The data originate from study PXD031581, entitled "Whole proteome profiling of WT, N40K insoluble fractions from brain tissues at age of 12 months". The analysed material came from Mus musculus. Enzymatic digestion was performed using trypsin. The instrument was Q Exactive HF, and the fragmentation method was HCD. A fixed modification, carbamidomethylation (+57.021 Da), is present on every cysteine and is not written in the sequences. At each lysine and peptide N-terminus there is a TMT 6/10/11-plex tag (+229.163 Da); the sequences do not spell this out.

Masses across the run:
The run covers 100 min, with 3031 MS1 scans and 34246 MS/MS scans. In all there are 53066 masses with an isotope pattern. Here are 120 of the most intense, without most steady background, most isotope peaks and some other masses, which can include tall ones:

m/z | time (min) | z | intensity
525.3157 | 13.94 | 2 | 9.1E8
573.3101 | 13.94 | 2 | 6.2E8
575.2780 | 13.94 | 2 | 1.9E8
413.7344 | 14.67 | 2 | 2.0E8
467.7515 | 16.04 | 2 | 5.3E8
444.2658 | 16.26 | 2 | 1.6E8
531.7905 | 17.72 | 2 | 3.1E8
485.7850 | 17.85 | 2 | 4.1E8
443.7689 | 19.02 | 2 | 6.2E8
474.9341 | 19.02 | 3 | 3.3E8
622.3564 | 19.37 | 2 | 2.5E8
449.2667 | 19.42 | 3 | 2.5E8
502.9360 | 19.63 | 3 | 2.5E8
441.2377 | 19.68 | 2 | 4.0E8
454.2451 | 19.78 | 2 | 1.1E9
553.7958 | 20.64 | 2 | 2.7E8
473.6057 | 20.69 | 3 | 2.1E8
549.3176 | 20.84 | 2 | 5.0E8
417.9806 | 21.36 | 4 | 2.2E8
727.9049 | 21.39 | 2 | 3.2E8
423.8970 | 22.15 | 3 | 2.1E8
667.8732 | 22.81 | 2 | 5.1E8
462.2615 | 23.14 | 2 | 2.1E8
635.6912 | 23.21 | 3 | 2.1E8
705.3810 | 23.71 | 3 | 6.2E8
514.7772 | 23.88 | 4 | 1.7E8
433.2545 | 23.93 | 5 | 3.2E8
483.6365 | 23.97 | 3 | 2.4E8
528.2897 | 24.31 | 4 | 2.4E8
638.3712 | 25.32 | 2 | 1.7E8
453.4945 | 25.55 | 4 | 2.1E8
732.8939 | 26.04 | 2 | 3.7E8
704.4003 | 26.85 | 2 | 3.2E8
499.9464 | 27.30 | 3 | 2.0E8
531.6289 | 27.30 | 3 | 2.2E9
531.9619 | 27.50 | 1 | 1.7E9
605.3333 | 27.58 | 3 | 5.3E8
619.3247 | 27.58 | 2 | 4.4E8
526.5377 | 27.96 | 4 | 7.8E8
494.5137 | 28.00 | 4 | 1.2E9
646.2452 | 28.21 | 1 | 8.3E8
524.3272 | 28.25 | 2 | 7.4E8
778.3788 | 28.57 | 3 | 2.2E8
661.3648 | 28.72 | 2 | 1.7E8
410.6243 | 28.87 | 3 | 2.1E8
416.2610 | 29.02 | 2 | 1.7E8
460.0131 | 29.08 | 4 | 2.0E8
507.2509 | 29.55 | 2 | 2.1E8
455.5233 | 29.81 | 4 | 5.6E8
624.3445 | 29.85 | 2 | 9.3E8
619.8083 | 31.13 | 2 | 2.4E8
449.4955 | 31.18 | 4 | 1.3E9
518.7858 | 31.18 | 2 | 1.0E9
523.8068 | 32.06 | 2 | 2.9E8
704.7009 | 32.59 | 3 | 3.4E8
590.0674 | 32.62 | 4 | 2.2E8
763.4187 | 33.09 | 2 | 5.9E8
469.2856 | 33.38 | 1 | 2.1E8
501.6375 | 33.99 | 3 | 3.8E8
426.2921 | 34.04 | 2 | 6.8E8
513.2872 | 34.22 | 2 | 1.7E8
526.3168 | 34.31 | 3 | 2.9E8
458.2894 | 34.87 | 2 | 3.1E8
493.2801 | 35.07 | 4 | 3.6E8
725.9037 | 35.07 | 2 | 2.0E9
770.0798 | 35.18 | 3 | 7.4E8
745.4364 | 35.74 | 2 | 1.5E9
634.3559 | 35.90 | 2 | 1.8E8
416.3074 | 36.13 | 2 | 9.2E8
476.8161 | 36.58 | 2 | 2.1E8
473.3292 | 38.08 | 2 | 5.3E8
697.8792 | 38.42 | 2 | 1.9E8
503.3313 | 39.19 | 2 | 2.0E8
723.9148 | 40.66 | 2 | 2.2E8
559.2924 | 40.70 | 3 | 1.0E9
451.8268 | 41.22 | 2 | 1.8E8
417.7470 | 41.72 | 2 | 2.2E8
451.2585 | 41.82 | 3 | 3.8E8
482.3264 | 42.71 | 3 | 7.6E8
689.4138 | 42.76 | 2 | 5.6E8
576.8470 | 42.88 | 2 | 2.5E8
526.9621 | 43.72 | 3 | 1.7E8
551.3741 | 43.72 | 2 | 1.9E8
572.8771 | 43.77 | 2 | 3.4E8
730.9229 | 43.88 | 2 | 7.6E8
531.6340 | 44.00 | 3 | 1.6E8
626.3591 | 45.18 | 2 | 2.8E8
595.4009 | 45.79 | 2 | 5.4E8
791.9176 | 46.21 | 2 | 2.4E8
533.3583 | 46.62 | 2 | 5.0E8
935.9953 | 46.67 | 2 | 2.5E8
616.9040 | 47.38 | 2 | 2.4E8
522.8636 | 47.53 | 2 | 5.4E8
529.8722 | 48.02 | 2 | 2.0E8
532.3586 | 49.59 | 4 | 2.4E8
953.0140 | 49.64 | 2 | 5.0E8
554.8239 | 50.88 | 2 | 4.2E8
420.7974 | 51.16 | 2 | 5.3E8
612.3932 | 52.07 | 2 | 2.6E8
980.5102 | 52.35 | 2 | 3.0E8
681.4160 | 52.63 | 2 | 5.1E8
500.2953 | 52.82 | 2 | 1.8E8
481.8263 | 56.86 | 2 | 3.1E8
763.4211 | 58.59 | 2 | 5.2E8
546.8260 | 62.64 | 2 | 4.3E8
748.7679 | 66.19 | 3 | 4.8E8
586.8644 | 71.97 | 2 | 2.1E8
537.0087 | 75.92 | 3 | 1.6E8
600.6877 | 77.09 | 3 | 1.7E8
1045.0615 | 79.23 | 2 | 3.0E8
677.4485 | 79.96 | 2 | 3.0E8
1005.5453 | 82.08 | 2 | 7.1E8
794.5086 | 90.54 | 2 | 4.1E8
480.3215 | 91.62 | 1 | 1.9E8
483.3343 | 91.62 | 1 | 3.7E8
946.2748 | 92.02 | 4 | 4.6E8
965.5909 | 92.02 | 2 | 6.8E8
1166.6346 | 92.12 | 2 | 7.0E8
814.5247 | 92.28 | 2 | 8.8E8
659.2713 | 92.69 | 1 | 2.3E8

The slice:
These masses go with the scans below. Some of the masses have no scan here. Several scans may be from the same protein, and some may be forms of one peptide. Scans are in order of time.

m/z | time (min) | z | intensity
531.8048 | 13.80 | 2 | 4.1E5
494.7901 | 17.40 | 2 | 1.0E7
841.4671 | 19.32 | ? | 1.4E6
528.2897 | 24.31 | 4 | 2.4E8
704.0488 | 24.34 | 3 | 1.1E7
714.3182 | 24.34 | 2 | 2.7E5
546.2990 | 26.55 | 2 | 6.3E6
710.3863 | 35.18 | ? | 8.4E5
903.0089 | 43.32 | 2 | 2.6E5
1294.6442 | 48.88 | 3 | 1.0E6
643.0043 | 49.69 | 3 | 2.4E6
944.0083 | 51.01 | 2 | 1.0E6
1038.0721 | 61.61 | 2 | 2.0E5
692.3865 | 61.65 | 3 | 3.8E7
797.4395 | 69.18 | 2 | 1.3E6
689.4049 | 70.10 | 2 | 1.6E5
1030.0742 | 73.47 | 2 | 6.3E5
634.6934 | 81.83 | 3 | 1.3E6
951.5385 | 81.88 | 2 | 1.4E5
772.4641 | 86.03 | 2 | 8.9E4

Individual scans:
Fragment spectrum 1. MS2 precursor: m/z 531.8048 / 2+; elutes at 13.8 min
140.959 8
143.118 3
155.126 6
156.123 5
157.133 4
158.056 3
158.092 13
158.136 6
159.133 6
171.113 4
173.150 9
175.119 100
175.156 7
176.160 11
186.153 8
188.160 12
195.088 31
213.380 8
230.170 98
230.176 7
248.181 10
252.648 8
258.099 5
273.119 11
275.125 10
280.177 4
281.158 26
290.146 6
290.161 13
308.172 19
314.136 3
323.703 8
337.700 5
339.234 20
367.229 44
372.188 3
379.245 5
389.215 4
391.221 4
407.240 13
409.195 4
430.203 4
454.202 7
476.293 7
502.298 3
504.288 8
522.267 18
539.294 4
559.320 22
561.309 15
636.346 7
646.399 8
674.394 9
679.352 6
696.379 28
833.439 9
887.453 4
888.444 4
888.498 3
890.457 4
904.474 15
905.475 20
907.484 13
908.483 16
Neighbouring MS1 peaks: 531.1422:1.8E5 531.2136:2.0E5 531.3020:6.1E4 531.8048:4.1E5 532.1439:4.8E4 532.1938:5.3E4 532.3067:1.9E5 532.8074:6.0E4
Possible identities:
* HHGLVDR, probability 0.99
From: CREB-regulated transcription coactivator 1 (Crtc1, Q68ED7)
Explained peaks:
140.959 8 unassigned
143.118 3 unassigned
155.126 6 unassigned
156.123 5 unassigned
157.133 4 unassigned
158.056 3 unassigned
158.092 13 y_1-NH3
158.136 6 unassigned
159.133 6 unassigned
171.113 4 unassigned
173.150 9 unassigned
175.119 100 y_1
175.156 7 unassigned
176.160 11 unassigned
186.153 8 unassigned
188.160 12 unassigned
195.088 31 unassigned
213.380 8 unassigned
230.170 98 cleaved tag
230.176 7 unassigned
248.181 10 unassigned
252.648 8 unassigned
258.099 5 unassigned
273.119 11 y_2-NH3
275.125 10 unassigned
280.177 4 unassigned
281.158 26 unassigned
290.146 6 y_2
290.161 13 unassigned
308.172 19 HGL internal
314.136 3 unassigned
323.703 8 unassigned
337.700 5 b_4(2+)
339.234 20 a_1
367.229 44 b_1
372.188 3 y_3-NH3
379.245 5 unassigned
389.215 4 y_3
391.221 4 unassigned
407.240 13 HGLV internal
409.195 4 unassigned
430.203 4 unassigned
454.202 7 unassigned
476.293 7 a_2
502.298 3 y_4
504.288 8 b_2
522.267 18 unassigned
539.294 4 unassigned
559.320 22 y_5
561.309 15 b_3
636.346 7 unassigned
646.399 8 a_4
674.394 9 b_4
679.352 6 y_6-NH3
696.379 28 y_6
833.439 9 unassigned
887.453 4 unassigned
888.444 4 unassigned
888.498 3 unassigned
890.457 4 unassigned
904.474 15 unassigned
905.475 20 unassigned
907.484 13 unassigned
908.483 16 unassigned

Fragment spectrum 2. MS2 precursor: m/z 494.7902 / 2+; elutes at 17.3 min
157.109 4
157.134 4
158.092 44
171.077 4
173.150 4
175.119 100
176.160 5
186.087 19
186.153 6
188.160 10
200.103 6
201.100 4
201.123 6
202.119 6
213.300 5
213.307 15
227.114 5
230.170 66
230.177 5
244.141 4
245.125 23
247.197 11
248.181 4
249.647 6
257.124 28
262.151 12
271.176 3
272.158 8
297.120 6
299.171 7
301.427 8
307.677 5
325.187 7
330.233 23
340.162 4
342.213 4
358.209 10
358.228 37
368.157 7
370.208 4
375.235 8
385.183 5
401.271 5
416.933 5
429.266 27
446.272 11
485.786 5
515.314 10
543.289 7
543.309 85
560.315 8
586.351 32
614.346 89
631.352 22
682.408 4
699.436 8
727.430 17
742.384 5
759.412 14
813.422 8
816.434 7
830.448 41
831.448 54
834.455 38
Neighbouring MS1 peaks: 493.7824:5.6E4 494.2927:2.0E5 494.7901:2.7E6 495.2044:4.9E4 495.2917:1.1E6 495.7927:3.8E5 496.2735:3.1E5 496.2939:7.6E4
Possible identities:
* QANALSR, probability 0.99
From: CREB-regulated transcription coactivator 1 (Crtc1, Q68ED7)
Explained peaks:
157.109 4 y_1-H2O
157.134 4 unassigned
158.092 44 y_1-NH3
171.077 4 unassigned
173.150 4 unassigned
175.119 100 y_1
176.160 5 unassigned
186.087 19 AN internal
186.153 6 unassigned
188.160 10 unassigned
200.103 6 unassigned
201.100 4 unassigned
201.123 6 LS internal
202.119 6 unassigned
213.300 5 unassigned
213.307 15 unassigned
227.114 5 unassigned
230.170 66 cleaved tag
230.177 5 unassigned
244.141 4 y_2-H2O
245.125 23 y_2-NH3
247.197 11 unassigned
248.181 4 unassigned
249.647 6 unassigned
257.124 28 ANA internal
262.151 12 y_2
271.176 3 unassigned
272.158 8 ALS internal
297.120 6 unassigned
299.171 7 NAL internal
301.427 8 unassigned
307.677 5 unassigned
325.187 7 unassigned
330.233 23 a_1
340.162 4 unassigned
342.213 4 unassigned
358.209 10 y_3-NH3
358.228 37 b_1
368.157 7 unassigned
370.208 4 ANAL internal
375.235 8 y_3
385.183 5 unassigned
401.271 5 a_2
416.933 5 unassigned
429.266 27 b_2
446.272 11 y_4
485.786 5 prec-H2O(2+)
515.314 10 a_3
543.289 7 y_5-NH3
543.309 85 b_3
560.315 8 y_5
586.351 32 a_4
614.346 89 b_4
631.352 22 y_6
682.408 4 unassigned
699.436 8 a_5
727.430 17 b_5
742.384 5 unassigned
759.412 14 unassigned
813.422 8 unassigned
816.434 7 unassigned
830.448 41 unassigned
831.448 54 unassigned
834.455 38 unassigned

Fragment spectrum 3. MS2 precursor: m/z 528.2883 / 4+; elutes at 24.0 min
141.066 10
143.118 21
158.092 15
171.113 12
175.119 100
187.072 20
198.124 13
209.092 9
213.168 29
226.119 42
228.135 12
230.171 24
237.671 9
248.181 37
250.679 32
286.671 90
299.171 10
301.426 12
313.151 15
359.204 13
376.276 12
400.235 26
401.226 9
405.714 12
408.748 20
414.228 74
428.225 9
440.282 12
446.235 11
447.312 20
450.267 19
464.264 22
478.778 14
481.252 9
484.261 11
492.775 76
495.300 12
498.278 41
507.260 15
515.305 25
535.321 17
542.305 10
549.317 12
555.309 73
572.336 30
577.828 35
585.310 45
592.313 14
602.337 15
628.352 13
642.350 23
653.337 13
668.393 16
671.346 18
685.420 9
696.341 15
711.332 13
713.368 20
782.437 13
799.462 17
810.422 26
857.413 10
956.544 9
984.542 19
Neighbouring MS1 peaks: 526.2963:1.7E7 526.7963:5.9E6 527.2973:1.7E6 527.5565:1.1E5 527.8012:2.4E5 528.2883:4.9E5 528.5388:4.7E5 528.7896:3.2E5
Possible identities:
* RADLNQGIGEPQSPSRR, probability 0.99
From: EF-hand domain-containing protein D2 (Efhd2, Q9D8Y0)
Explained peaks:
141.066 10 unassigned
143.118 21 GI-CO internal
158.092 15 y_1-NH3
171.113 12 GI internal
175.119 100 y_1
187.072 20 AD internal
198.124 13 PQ-CO internal
209.092 9 unassigned
213.168 29 unassigned
226.119 42 PQ internal
228.135 12 LN internal
230.171 24 cleaved tag
237.671 9 unassigned
248.181 37 unassigned
250.679 32 unassigned
286.671 90 b_3(2+)
299.171 10 QGI internal
301.426 12 unassigned
313.151 15 PQS internal
359.204 13 unassigned
376.276 12 unassigned
400.235 26 b_5(2+)
401.226 9 y_3-NH3
405.714 12 y_7-NH3(2+)
408.748 20 unassigned
414.228 74 y_7(2+)
428.225 9 SPSR internal
440.282 12 b_2-NH3
446.235 11 unassigned
447.312 20 unassigned
450.267 19 unassigned
464.264 22 b_6(2+)
478.778 14 unassigned
481.252 9 unassigned
484.261 11 b_7-NH3(2+)
492.775 76 b_7(2+)
495.300 12 unassigned
498.278 41 y_4-NH3
507.260 15 y_9(2+)
515.305 25 y_4
535.321 17 unassigned
542.305 10 unassigned
549.317 12 b_8(2+)
555.309 73 b_3-NH3
572.336 30 b_3
577.828 35 b_9(2+)
585.310 45 y_5-NH3
592.313 14 y_11(2+)
602.337 15 y_5
628.352 13 unassigned
642.350 23 b_10(2+)
653.337 13 PQSPSR internal
668.393 16 b_4-NH3
671.346 18 unassigned
685.420 9 b_4
696.341 15 unassigned
711.332 13 unassigned
713.368 20 y_13(2+)
782.437 13 b_5-NH3
799.462 17 b_5
810.422 26 y_7-NH3
857.413 10 unassigned
956.544 9 a_7
984.542 19 b_7

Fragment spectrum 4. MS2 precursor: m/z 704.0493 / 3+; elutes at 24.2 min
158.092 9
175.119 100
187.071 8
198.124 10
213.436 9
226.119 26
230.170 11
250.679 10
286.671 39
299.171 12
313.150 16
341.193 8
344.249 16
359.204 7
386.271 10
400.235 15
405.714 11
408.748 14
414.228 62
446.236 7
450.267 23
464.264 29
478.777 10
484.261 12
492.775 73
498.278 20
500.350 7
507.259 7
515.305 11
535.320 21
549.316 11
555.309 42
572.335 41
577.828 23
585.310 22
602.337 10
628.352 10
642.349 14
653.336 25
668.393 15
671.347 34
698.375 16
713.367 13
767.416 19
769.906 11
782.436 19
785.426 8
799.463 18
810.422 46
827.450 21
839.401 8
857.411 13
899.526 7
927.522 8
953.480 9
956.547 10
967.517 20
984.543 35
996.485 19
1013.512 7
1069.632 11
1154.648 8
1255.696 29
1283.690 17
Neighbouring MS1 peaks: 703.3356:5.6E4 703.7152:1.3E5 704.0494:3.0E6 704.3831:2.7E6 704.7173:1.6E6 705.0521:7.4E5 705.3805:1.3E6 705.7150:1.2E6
Same neutral mass as scan 3, at another charge and at about the same time. Recurring here: that scan's b_9(2+), b_10(2+), y_1, y_4, y_5, y_7(2+), y_9(2+) and y_13(2+).
Possible identities:
* RADLNQGIGEPQSPSRR, probability 0.99
From: EF-hand domain-containing protein D2 (Efhd2, Q9D8Y0)
Explained peaks:
158.092 9 y_1-NH3
175.119 100 y_1
187.071 8 AD internal
198.124 10 PQ-CO internal
213.436 9 unassigned
226.119 26 PQ internal
230.170 11 cleaved tag
250.679 10 unassigned
286.671 39 b_3(2+)
299.171 12 QGI internal
313.150 16 PQS internal
341.193 8 PSR internal
344.249 16 unassigned
359.204 7 unassigned
386.271 10 b_1
400.235 15 b_5(2+)
405.714 11 y_7-NH3(2+)
408.748 14 unassigned
414.228 62 y_7(2+)
446.236 7 unassigned
450.267 23 unassigned
464.264 29 b_6(2+)
478.777 10 unassigned
484.261 12 b_7-NH3(2+)
492.775 73 b_7(2+)
498.278 20 y_4-NH3
500.350 7 unassigned
507.259 7 y_9(2+)
515.305 11 y_4
535.320 21 unassigned
549.316 11 b_8(2+)
555.309 42 b_3-NH3
572.335 41 b_3
577.828 23 b_9(2+)
585.310 22 y_5-NH3
602.337 10 y_5
628.352 10 unassigned
642.349 14 b_10(2+)
653.336 25 PQSPSR internal
668.393 15 b_4-NH3
671.347 34 unassigned
698.375 16 prec-NH3(3+)
713.367 13 y_13(2+)
767.416 19 unassigned
769.906 11 y_14(2+)
782.436 19 b_5-NH3
785.426 8 unassigned
799.463 18 b_5
810.422 46 y_7-NH3
827.450 21 y_7
839.401 8 unassigned
857.411 13 unassigned
899.526 7 a_6
927.522 8 b_6
953.480 9 unassigned
956.547 10 a_7
967.517 20 b_7-NH3
984.543 35 b_7
996.485 19 y_9-NH3
1013.512 7 y_9
1069.632 11 unassigned
1154.648 8 b_9
1255.696 29 a_10
1283.690 17 b_10

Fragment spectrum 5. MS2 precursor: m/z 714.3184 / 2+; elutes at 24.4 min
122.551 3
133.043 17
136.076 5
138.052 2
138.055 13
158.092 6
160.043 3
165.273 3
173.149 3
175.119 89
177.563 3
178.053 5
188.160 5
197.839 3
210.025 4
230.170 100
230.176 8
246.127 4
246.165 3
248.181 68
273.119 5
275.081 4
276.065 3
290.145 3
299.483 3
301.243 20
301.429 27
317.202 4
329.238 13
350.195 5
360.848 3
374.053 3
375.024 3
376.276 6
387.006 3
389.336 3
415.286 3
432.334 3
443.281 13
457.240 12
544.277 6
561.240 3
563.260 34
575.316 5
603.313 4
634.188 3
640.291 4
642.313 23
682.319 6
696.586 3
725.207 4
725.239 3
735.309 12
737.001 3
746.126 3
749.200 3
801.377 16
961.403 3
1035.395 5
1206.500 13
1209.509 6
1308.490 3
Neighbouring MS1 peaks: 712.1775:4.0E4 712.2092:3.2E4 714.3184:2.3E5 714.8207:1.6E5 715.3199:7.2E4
Possible identities:
* VNCM(ox)DCLDR, probability 0.99
From: Phosphatidylinositide phosphatase SAC2 (Inpp5f, Q8CDA1)
Explained peaks:
122.551 3 unassigned
133.043 17 imm C(cam)
136.076 5 unassigned
138.052 2 unassigned
138.055 13 unassigned
158.092 6 y_1-NH3
160.043 3 unassigned
165.273 3 unassigned
173.149 3 unassigned
175.119 89 y_1
177.563 3 unassigned
178.053 5 unassigned
188.160 5 unassigned
197.839 3 unassigned
210.025 4 unassigned
230.170 100 cleaved tag
230.176 8 unassigned
246.127 4 unassigned
246.165 3 unassigned
248.181 68 unassigned
273.119 5 y_2-NH3
275.081 4 unassigned
276.065 3 unassigned
290.145 3 y_2
299.483 3 unassigned
301.243 20 a_1
301.429 27 unassigned
317.202 4 unassigned
329.238 13 b_1
350.195 5 unassigned
360.848 3 unassigned
374.053 3 unassigned
375.024 3 unassigned
376.276 6 unassigned
387.006 3 unassigned
389.336 3 unassigned
415.286 3 a_2
432.334 3 unassigned
443.281 13 b_2
457.240 12 unassigned
544.277 6 unassigned
561.240 3 unassigned
563.260 34 y_4
575.316 5 a_3
603.313 4 b_3
634.188 3 unassigned
640.291 4 unassigned
642.313 23 unassigned
682.319 6 prec-CH4SO(2+)
696.586 3 unassigned
725.207 4 unassigned
725.239 3 unassigned
735.309 12 unassigned
737.001 3 unassigned
746.126 3 unassigned
749.200 3 unassigned
801.377 16 b_5-CH4SO
961.403 3 b_6-CH4SO
1035.395 5 y_8-CH4SO
1206.500 13 unassigned
1209.509 6 unassigned
1308.490 3 unassigned

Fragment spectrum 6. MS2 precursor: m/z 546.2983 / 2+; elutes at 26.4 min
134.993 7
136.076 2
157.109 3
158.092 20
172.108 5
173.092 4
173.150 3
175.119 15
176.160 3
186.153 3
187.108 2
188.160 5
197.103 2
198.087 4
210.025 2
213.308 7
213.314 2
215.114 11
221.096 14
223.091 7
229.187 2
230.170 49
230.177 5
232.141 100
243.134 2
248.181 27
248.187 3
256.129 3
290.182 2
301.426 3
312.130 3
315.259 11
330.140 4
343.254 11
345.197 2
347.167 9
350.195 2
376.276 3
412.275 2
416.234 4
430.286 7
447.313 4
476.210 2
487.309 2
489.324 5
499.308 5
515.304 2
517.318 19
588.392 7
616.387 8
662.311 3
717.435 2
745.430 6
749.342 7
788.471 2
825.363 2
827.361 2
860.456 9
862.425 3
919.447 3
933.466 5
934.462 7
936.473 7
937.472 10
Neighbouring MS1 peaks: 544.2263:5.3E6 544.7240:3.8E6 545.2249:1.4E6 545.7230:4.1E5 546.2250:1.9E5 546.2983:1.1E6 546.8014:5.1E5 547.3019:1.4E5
Possible identities:
* LSSVEDGR, probability 0.99
From: Collagen alpha-1(XV) chain (Col15a1, O35206)
Explained peaks:
134.993 7 unassigned
136.076 2 unassigned
157.109 3 y_1-H2O
158.092 20 y_1-NH3
172.108 5 unassigned
173.092 4 unassigned
173.150 3 unassigned
175.119 15 y_1
176.160 3 unassigned
186.153 3 unassigned
187.108 2 SV internal
188.160 5 unassigned
197.103 2 unassigned
198.087 4 unassigned
210.025 2 unassigned
213.308 7 unassigned
213.314 2 unassigned
215.114 11 y_2-NH3
221.096 14 unassigned
223.091 7 unassigned
229.187 2 unassigned
230.170 49 cleaved tag
230.177 5 unassigned
232.141 100 y_2
243.134 2 unassigned
248.181 27 unassigned
248.187 3 unassigned
256.129 3 unassigned
290.182 2 unassigned
301.426 3 unassigned
312.130 3 unassigned
315.259 11 a_1
330.140 4 y_3-NH3
343.254 11 b_1
345.197 2 unassigned
347.167 9 y_3
350.195 2 unassigned
376.276 3 unassigned
412.275 2 b_2-H2O
416.234 4 unassigned
430.286 7 b_2
447.313 4 unassigned
476.210 2 y_4
487.309 2 unassigned
489.324 5 a_3
499.308 5 b_3-H2O
515.304 2 unassigned
517.318 19 b_3
588.392 7 a_4
616.387 8 b_4
662.311 3 y_6
717.435 2 a_5
745.430 6 b_5
749.342 7 y_7
788.471 2 unassigned
825.363 2 unassigned
827.361 2 unassigned
860.456 9 b_6
862.425 3 unassigned
919.447 3 unassigned
933.466 5 unassigned
934.462 7 unassigned
936.473 7 unassigned
937.472 10 unassigned

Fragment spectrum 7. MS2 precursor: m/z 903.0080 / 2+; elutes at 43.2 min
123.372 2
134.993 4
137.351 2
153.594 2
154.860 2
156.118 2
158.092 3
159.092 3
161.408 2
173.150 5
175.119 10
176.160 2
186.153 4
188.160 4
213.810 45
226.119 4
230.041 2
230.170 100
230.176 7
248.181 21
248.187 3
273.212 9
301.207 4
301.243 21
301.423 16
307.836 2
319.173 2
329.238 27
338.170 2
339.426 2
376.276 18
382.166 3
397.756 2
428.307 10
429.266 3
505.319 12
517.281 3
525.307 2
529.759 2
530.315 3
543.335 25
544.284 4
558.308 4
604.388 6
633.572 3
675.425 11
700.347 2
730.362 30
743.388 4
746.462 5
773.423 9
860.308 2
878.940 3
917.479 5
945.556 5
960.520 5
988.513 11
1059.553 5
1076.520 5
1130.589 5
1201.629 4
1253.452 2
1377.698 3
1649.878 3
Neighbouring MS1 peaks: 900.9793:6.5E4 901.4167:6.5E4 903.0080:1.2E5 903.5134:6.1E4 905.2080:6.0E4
Possible identities:
* VVDTESGAAAAVEK, probability 0.99
From: DNA (cytosine-5)-methyltransferase 1 (Dnmt1, P13864)
Explained peaks:
123.372 2 unassigned
134.993 4 unassigned
137.351 2 unassigned
153.594 2 unassigned
154.860 2 unassigned
156.118 2 unassigned
158.092 3 unassigned
159.092 3 unassigned
161.408 2 unassigned
173.150 5 unassigned
175.119 10 unassigned
176.160 2 unassigned
186.153 4 unassigned
188.160 4 unassigned
213.810 45 unassigned
226.119 4 unassigned
230.041 2 unassigned
230.170 100 cleaved tag
230.176 7 unassigned
248.181 21 unassigned
248.187 3 unassigned
273.212 9 unassigned
301.207 4 unassigned
301.243 21 a_1
301.423 16 unassigned
307.836 2 unassigned
319.173 2 unassigned
329.238 27 b_1
338.170 2 unassigned
339.426 2 unassigned
376.276 18 y_1
382.166 3 unassigned
397.756 2 unassigned
428.307 10 b_2
429.266 3 unassigned
505.319 12 y_2
517.281 3 unassigned
525.307 2 unassigned
529.759 2 unassigned
530.315 3 unassigned
543.335 25 b_3
544.284 4 unassigned
558.308 4 unassigned
604.388 6 y_3
633.572 3 unassigned
675.425 11 y_4
700.347 2 unassigned
730.362 30 unassigned
743.388 4 unassigned
746.462 5 y_5
773.423 9 b_5
860.308 2 unassigned
878.940 3 unassigned
917.479 5 b_7
945.556 5 y_8
960.520 5 a_8
988.513 11 b_8
1059.553 5 b_9
1076.520 5 unassigned
1130.589 5 b_10
1201.629 4 b_11
1253.452 2 unassigned
1377.698 3 y_12
1649.878 3 unassigned
Likely also present: AAGEGQFADWPQGSR (2+), giving 175.119 y_1 | 319.173 y_3 | 429.266 b_3 | 544.284 y_5 | 558.308 b_4 | 730.362 y_6 | 743.388 b_6 | 1076.520 b_9

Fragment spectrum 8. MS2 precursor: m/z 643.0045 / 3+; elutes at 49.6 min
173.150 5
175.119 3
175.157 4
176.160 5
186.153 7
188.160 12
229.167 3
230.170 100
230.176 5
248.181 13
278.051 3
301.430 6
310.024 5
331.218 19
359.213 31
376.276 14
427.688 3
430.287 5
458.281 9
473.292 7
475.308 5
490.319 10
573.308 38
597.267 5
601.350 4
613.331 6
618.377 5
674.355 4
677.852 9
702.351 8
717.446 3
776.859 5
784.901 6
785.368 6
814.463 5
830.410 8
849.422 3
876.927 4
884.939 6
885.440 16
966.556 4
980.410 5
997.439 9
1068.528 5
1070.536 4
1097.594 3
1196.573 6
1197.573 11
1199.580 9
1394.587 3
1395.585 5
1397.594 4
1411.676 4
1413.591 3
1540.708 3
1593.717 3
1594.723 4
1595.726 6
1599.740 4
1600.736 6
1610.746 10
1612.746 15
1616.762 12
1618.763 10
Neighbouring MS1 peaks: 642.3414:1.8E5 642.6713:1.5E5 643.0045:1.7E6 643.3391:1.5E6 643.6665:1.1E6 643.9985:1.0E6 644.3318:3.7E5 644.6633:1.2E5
Possible identities: no confident match

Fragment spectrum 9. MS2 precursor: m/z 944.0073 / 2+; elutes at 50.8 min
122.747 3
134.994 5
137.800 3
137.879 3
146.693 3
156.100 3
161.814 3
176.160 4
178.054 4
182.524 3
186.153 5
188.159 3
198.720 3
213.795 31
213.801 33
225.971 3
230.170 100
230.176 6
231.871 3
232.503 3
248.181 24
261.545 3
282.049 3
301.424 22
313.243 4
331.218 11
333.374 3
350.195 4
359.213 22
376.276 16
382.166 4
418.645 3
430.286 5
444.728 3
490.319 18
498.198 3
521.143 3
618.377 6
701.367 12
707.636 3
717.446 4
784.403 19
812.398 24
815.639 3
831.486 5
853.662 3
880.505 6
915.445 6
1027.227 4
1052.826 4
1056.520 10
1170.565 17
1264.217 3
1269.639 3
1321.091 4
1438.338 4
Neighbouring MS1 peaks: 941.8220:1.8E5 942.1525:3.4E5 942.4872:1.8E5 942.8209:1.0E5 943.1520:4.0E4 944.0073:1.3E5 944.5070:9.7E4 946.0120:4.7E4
Possible identities:
* EVD(-h2o)EQMLNVQNK, probability 0.75
* EVDE(-h2o)QMLNVQNK, probability 0.15
The peaks do not settle the modification site.
From: Tubulin beta-4B chain (Tubb4b, P68372) (or a close relative)
Explained peaks (first sequence):
122.747 3 unassigned
134.994 5 unassigned
137.800 3 unassigned
137.879 3 unassigned
146.693 3 unassigned
156.100 3 unassigned
161.814 3 unassigned
176.160 4 unassigned
178.054 4 unassigned
182.524 3 unassigned
186.153 5 unassigned
188.159 3 unassigned
198.720 3 unassigned
213.795 31 unassigned
213.801 33 unassigned
225.971 3 unassigned
230.170 100 cleaved tag
230.176 6 unassigned
231.871 3 unassigned
232.503 3 unassigned
248.181 24 unassigned
261.545 3 unassigned
282.049 3 unassigned
301.424 22 unassigned
313.243 4 unassigned
331.218 11 a_1
333.374 3 unassigned
350.195 4 unassigned
359.213 22 b_1
376.276 16 y_1
382.166 4 unassigned
418.645 3 unassigned
430.286 5 a_2
444.728 3 unassigned
490.319 18 y_2
498.198 3 unassigned
521.143 3 unassigned
618.377 6 y_3
701.367 12 unassigned
707.636 3 unassigned
717.446 4 y_4
784.403 19 a_5
812.398 24 b_5
815.639 3 unassigned
831.486 5 y_5
853.662 3 unassigned
880.505 6 unassigned
915.445 6 unassigned
1027.227 4 unassigned
1052.826 4 unassigned
1056.520 10 b_7
1170.565 17 b_8
1264.217 3 unassigned
1269.639 3 b_9
1321.091 4 unassigned
1438.338 4 unassigned

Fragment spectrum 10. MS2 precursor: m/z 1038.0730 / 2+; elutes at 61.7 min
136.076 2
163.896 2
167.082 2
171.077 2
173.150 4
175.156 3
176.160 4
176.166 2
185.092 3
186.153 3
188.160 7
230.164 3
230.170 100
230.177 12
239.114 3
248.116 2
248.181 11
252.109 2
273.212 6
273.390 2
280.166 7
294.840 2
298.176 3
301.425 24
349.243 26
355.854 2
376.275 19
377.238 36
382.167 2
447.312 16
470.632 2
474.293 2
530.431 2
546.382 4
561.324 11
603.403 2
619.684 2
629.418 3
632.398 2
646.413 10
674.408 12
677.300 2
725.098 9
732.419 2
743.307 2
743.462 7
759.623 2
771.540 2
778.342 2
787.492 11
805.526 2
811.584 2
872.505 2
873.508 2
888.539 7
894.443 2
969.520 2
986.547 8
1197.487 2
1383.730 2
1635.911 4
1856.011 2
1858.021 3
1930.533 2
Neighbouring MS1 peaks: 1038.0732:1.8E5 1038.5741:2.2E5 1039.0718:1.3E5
Possible identities:
* FPSLLTHNENM(ox)VAK, probability 0.99
From: Ribosomal protein (Rpl10a, Q5XJF6)
Explained peaks:
136.076 2 unassigned
163.896 2 unassigned
167.082 2 unassigned
171.077 2 unassigned
173.150 4 unassigned
175.156 3 unassigned
176.160 4 unassigned
176.166 2 unassigned
185.092 3 unassigned
186.153 3 unassigned
188.160 7 unassigned
230.164 3 unassigned
230.170 100 cleaved tag
230.177 12 unassigned
239.114 3 unassigned
248.116 2 unassigned
248.181 11 unassigned
252.109 2 unassigned
273.212 6 unassigned
273.390 2 unassigned
280.166 7 PSL-H2O internal
294.840 2 unassigned
298.176 3 PSL internal
301.425 24 unassigned
349.243 26 a_1
355.854 2 unassigned
376.275 19 y_1
377.238 36 b_1
382.167 2 unassigned
447.312 16 y_2
470.632 2 unassigned
474.293 2 b_2
530.431 2 unassigned
546.382 4 y_3
561.324 11 b_3
603.403 2 unassigned
619.684 2 unassigned
629.418 3 y_4-CH4SO
632.398 2 unassigned
646.413 10 a_4
674.408 12 b_4
677.300 2 unassigned
725.098 9 unassigned
732.419 2 unassigned
743.307 2 unassigned
743.462 7 y_5-CH4SO
759.623 2 unassigned
771.540 2 unassigned
778.342 2 unassigned
787.492 11 b_5
805.526 2 unassigned
811.584 2 unassigned
872.505 2 y_6-CH4SO
873.508 2 y_6-CH4SO iso1
888.539 7 b_6
894.443 2 unassigned
969.520 2 unassigned
986.547 8 y_7-CH4SO
1197.487 2 unassigned
1383.730 2 y_10-H2O
1635.911 4 unassigned
1856.011 2 unassigned
1858.021 3 unassigned
1930.533 2 unassigned

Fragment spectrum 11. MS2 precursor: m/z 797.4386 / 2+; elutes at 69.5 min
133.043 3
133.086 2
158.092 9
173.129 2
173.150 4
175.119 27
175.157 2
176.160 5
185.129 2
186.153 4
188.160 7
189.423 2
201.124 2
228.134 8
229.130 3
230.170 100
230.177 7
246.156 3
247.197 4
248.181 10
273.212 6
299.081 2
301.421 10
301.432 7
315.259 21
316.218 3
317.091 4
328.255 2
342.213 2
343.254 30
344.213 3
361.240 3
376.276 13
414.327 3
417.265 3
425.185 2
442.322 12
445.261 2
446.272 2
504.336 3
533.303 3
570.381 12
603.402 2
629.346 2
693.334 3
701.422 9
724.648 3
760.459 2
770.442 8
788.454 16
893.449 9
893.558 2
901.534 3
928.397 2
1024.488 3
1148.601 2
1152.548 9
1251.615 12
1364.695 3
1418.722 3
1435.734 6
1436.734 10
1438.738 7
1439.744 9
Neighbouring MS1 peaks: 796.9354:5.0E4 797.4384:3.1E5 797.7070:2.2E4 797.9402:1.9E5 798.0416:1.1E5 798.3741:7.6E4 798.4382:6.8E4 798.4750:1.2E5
Possible identities:
* LVQMSICSSLAR, probability 0.99
From: 3'(2'),5'-bisphosphate nucleotidase 1 (Bpnt1, Q9Z0S1)
Explained peaks:
133.043 3 imm C(cam)
133.086 2 unassigned
158.092 9 y_1-NH3
173.129 2 SI-CO internal
173.150 4 unassigned
175.119 27 y_1
175.157 2 unassigned
176.160 5 unassigned
185.129 2 LA internal
186.153 4 unassigned
188.160 7 unassigned
189.423 2 unassigned
201.124 2 SI internal
228.134 8 VQ internal
229.130 3 y_2-NH3
230.170 100 cleaved tag
230.177 7 unassigned
246.156 3 y_2
247.197 4 unassigned
248.181 10 unassigned
273.212 6 unassigned
299.081 2 unassigned
301.421 10 unassigned
301.432 7 unassigned
315.259 21 a_1
316.218 3 unassigned
317.091 4 unassigned
328.255 2 unassigned
342.213 2 y_3-NH3
343.254 30 b_1
344.213 3 unassigned
361.240 3 unassigned
376.276 13 unassigned
414.327 3 a_2
417.265 3 unassigned
425.185 2 unassigned
442.322 12 b_2
445.261 2 unassigned
446.272 2 y_4
504.336 3 unassigned
533.303 3 y_5
570.381 12 b_3
603.402 2 unassigned
629.346 2 unassigned
693.334 3 y_6
701.422 9 b_4
724.648 3 unassigned
760.459 2 a_5
770.442 8 b_5-H2O
788.454 16 b_5
893.449 9 y_8
893.558 2 unassigned
901.534 3 b_6
928.397 2 unassigned
1024.488 3 y_9
1148.601 2 b_8
1152.548 9 y_10
1251.615 12 y_11
1364.695 3 unassigned
1418.722 3 unassigned
1435.734 6 unassigned
1436.734 10 unassigned
1438.738 7 unassigned
1439.744 9 unassigned

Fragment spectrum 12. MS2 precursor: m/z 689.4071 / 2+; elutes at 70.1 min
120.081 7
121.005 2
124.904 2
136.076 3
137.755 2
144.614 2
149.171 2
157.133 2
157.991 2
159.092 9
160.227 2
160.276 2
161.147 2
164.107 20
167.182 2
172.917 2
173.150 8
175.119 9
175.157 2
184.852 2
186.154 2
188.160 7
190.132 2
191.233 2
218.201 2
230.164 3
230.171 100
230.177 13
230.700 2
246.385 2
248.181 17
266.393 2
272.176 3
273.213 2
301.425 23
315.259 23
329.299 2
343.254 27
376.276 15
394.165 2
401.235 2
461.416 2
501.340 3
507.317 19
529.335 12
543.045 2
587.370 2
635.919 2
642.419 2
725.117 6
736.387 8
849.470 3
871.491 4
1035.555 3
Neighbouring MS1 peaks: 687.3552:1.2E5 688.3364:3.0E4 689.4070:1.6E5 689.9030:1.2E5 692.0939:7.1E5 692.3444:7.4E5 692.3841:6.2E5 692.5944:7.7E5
Possible identities:
* IWINDMK, probability 0.90
From: Protein strawberry notch homolog 1 (Sbno1, Q689Z5)
Explained peaks:
120.081 7 unassigned
121.005 2 unassigned
124.904 2 unassigned
136.076 3 unassigned
137.755 2 unassigned
144.614 2 unassigned
149.171 2 unassigned
157.133 2 unassigned
157.991 2 unassigned
159.092 9 imm W
160.227 2 unassigned
160.276 2 unassigned
161.147 2 unassigned
164.107 20 unassigned
167.182 2 unassigned
172.917 2 unassigned
173.150 8 unassigned
175.119 9 unassigned
175.157 2 unassigned
184.852 2 unassigned
186.154 2 unassigned
188.160 7 unassigned
190.132 2 unassigned
191.233 2 unassigned
218.201 2 unassigned
230.164 3 unassigned
230.171 100 cleaved tag
230.177 13 unassigned
230.700 2 unassigned
246.385 2 unassigned
248.181 17 unassigned
266.393 2 unassigned
272.176 3 unassigned
273.213 2 unassigned
301.425 23 unassigned
315.259 23 a_1
329.299 2 unassigned
343.254 27 b_1
376.276 15 y_1
394.165 2 unassigned
401.235 2 unassigned
461.416 2 unassigned
501.340 3 a_2
507.317 19 y_2
529.335 12 b_2
543.045 2 unassigned
587.370 2 unassigned
635.919 2 unassigned
642.419 2 b_3
725.117 6 unassigned
736.387 8 y_4
849.470 3 y_5
871.491 4 b_5
1035.555 3 y_6

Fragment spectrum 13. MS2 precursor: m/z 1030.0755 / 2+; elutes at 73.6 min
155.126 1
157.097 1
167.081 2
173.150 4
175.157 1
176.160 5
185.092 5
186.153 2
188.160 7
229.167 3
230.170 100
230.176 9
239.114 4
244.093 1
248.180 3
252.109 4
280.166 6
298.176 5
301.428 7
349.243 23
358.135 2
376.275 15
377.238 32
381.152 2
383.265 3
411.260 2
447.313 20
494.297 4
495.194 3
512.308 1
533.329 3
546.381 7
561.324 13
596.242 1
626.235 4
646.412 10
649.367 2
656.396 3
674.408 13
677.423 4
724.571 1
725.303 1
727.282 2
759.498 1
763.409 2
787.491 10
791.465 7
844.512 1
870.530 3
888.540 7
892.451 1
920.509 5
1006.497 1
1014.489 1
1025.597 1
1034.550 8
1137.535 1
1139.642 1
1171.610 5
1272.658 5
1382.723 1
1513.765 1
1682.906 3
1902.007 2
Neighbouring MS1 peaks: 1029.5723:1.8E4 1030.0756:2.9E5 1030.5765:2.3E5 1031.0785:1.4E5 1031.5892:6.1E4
Against scan 10, the neutral mass is about 16.00 Da lighter. Recurring here: scan 10's b_1, b_3, b_4, b_5, b_6, y_1, y_2 and y_3.
Possible identities:
* FPSLLTHNENMVAK, probability 0.99
From: Ribosomal protein (Rpl10a, Q5XJF6)
Explained peaks:
155.126 1 unassigned
157.097 1 PS-CO internal
167.081 2 PS-H2O internal
173.150 4 unassigned
175.157 1 unassigned
176.160 5 unassigned
185.092 5 PS internal
186.153 2 unassigned
188.160 7 unassigned
229.167 3 unassigned
230.170 100 cleaved tag
230.176 9 unassigned
239.114 4 TH internal
244.093 1 NE internal
248.180 3 unassigned
252.109 4 HN internal
280.166 6 PSL-H2O internal
298.176 5 PSL internal
301.428 7 unassigned
349.243 23 a_1
358.135 2 NEN internal
376.275 15 y_1
377.238 32 b_1
381.152 2 HNE internal
383.265 3 unassigned
411.260 2 PSLL internal
447.313 20 y_2
494.297 4 unassigned
495.194 3 HNEN internal
512.308 1 PSLLT internal
533.329 3 a_3
546.381 7 y_3
561.324 13 b_3
596.242 1 unassigned
626.235 4 unassigned
646.412 10 a_4
649.367 2 PSLLTH internal
656.396 3 b_4-H2O
674.408 13 b_4
677.423 4 y_4
724.571 1 unassigned
725.303 1 unassigned
727.282 2 unassigned
759.498 1 a_5
763.409 2 unassigned
787.491 10 b_5
791.465 7 y_5
844.512 1 unassigned
870.530 3 b_6-H2O
888.540 7 b_6
892.451 1 unassigned
920.509 5 y_6
1006.497 1 unassigned
1014.489 1 unassigned
1025.597 1 b_7
1034.550 8 y_7
1137.535 1 unassigned
1139.642 1 b_8
1171.610 5 y_8
1272.658 5 y_9
1382.723 1 b_10
1513.765 1 b_11
1682.906 3 y_13
1902.007 2 unassigned

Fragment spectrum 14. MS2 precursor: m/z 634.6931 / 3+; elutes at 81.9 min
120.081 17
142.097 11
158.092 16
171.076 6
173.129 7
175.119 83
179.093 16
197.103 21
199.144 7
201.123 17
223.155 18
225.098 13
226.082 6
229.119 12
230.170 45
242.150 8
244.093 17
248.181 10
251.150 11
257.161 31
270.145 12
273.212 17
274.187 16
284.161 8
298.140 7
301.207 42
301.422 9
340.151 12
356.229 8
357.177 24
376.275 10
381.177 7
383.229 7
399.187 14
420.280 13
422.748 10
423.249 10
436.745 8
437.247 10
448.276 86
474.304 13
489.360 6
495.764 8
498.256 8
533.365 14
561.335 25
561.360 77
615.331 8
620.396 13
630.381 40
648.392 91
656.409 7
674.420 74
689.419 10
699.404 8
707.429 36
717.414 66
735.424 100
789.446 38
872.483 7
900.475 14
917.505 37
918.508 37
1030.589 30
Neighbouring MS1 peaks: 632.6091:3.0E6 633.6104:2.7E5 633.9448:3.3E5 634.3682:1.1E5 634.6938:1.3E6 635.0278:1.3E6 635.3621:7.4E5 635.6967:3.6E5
Possible identities:
* AFLSSHLQDLSTVVR, probability 0.99
From: Collagen alpha-1(XV) chain (Col15a1, O35206)
Explained peaks:
120.081 17 imm F
142.097 11 unassigned
158.092 16 y_1-NH3
171.076 6 unassigned
173.129 7 LS-CO internal
175.119 83 y_1
179.093 16 unassigned
197.103 21 SH-CO internal
199.144 7 VV internal
201.123 17 LS internal
223.155 18 HL-CO internal
225.098 13 SH internal
226.082 6 unassigned
229.119 12 DL internal
230.170 45 cleaved tag
242.150 8 LQ internal
244.093 17 QD internal
248.181 10 unassigned
251.150 11 HL internal
257.161 31 y_2-NH3
270.145 12 unassigned
273.212 17 a_1
274.187 16 y_2
284.161 8 unassigned
298.140 7 unassigned
301.207 42 b_1
301.422 9 unassigned
340.151 12 unassigned
356.229 8 y_3-NH3
357.177 24 LQD internal
376.275 10 unassigned
381.177 7 unassigned
383.229 7 unassigned
399.187 14 unassigned
420.280 13 a_2
422.748 10 unassigned
423.249 10 unassigned
436.745 8 b_6(2+)
437.247 10 unassigned
448.276 86 b_2
474.304 13 y_4
489.360 6 unassigned
495.764 8 unassigned
498.256 8 unassigned
533.365 14 a_3
561.335 25 y_5
561.360 77 b_3
615.331 8 unassigned
620.396 13 a_4
630.381 40 b_4-H2O
648.392 91 b_4
656.409 7 y_6-H2O
674.420 74 y_6
689.419 10 unassigned
699.404 8 unassigned
707.429 36 a_5
717.414 66 b_5-H2O
735.424 100 b_5
789.446 38 y_7
872.483 7 b_6
900.475 14 y_8-NH3
917.505 37 y_8
918.508 37 y_8 iso1
1030.589 30 y_9

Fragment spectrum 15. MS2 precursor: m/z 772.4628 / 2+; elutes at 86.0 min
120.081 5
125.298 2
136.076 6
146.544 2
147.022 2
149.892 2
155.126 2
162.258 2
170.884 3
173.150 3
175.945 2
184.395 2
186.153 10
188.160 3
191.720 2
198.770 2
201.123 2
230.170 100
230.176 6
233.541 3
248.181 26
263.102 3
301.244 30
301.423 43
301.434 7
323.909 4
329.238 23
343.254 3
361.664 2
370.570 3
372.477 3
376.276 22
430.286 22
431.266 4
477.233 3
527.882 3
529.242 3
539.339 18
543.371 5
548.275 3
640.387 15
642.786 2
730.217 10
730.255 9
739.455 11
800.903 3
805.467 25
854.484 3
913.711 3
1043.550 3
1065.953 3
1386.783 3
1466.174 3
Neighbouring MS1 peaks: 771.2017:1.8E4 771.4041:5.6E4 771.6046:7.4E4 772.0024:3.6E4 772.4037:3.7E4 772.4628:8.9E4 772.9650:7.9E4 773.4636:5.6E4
Possible identities:
* VTLFDVTYK, probability 0.99
From: Nephrocystin-4 (Nphp4, P59240)
Explained peaks:
120.081 5 imm F
125.298 2 unassigned
136.076 6 imm Y
146.544 2 unassigned
147.022 2 unassigned
149.892 2 unassigned
155.126 2 unassigned
162.258 2 unassigned
170.884 3 unassigned
173.150 3 unassigned
175.945 2 unassigned
184.395 2 unassigned
186.153 10 unassigned
188.160 3 unassigned
191.720 2 unassigned
198.770 2 unassigned
201.123 2 unassigned
230.170 100 cleaved tag
230.176 6 unassigned
233.541 3 unassigned
248.181 26 unassigned
263.102 3 unassigned
301.244 30 a_1
301.423 43 unassigned
301.434 7 unassigned
323.909 4 unassigned
329.238 23 b_1
343.254 3 unassigned
361.664 2 unassigned
370.570 3 unassigned
372.477 3 unassigned
376.276 22 y_1
430.286 22 b_2
431.266 4 unassigned
477.233 3 TLFD internal
527.882 3 unassigned
529.242 3 unassigned
539.339 18 y_2
543.371 5 b_3
548.275 3 unassigned
640.387 15 y_3
642.786 2 unassigned
730.217 10 unassigned
730.255 9 unassigned
739.455 11 y_4
800.903 3 unassigned
805.467 25 b_5
854.484 3 y_5
913.711 3 unassigned
1043.550 3 unassigned
1065.953 3 unassigned
1386.783 3 unassigned
1466.174 3 unassigned

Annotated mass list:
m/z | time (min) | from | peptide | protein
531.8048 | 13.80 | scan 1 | HHGLVDR | Crtc1
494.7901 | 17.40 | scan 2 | QANALSR | Crtc1
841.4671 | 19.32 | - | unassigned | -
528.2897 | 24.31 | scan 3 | RADLNQGIGEPQSPSRR | Efhd2
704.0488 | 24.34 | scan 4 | RADLNQGIGEPQSPSRR | Efhd2
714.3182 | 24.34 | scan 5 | VNCM(ox)DCLDR | Inpp5f
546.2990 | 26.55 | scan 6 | LSSVEDGR | Col15a1
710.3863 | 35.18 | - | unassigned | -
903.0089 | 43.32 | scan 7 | VVDTESGAAAAVEK | Dnmt1
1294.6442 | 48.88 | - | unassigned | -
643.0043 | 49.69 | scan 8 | unassigned | -
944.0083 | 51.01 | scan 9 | EVD(-h2o)EQMLNVQNK (site uncertain) | Tubb4b (or a close relative)
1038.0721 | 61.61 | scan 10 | FPSLLTHNENM(ox)VAK | Rpl10a
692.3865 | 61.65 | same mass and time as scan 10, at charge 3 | FPSLLTHNENM(ox)VAK | Rpl10a
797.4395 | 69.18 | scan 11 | LVQMSICSSLAR | Bpnt1
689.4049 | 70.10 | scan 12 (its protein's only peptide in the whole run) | IWINDMK | Sbno1 (rests on one peptide)
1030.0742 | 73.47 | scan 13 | FPSLLTHNENMVAK | Rpl10a
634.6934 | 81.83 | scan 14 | AFLSSHLQDLSTVVR | Col15a1
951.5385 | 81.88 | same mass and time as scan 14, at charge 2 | AFLSSHLQDLSTVVR | Col15a1
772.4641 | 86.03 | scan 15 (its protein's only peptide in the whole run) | VTLFDVTYK | Nphp4 (rests on one peptide)

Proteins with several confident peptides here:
- Scans 1 and 2: 2 peptides of CREB-regulated transcription coactivator 1 (Crtc1, Q68ED7). These scans cover residues 97-103 and 493-499 of its 630 residues.
- Scans 6 and 14: 2 peptides of Collagen alpha-1(XV) chain (Col15a1, O35206). These scans cover residues 124-131 and 1231-1245 of its 1367 residues.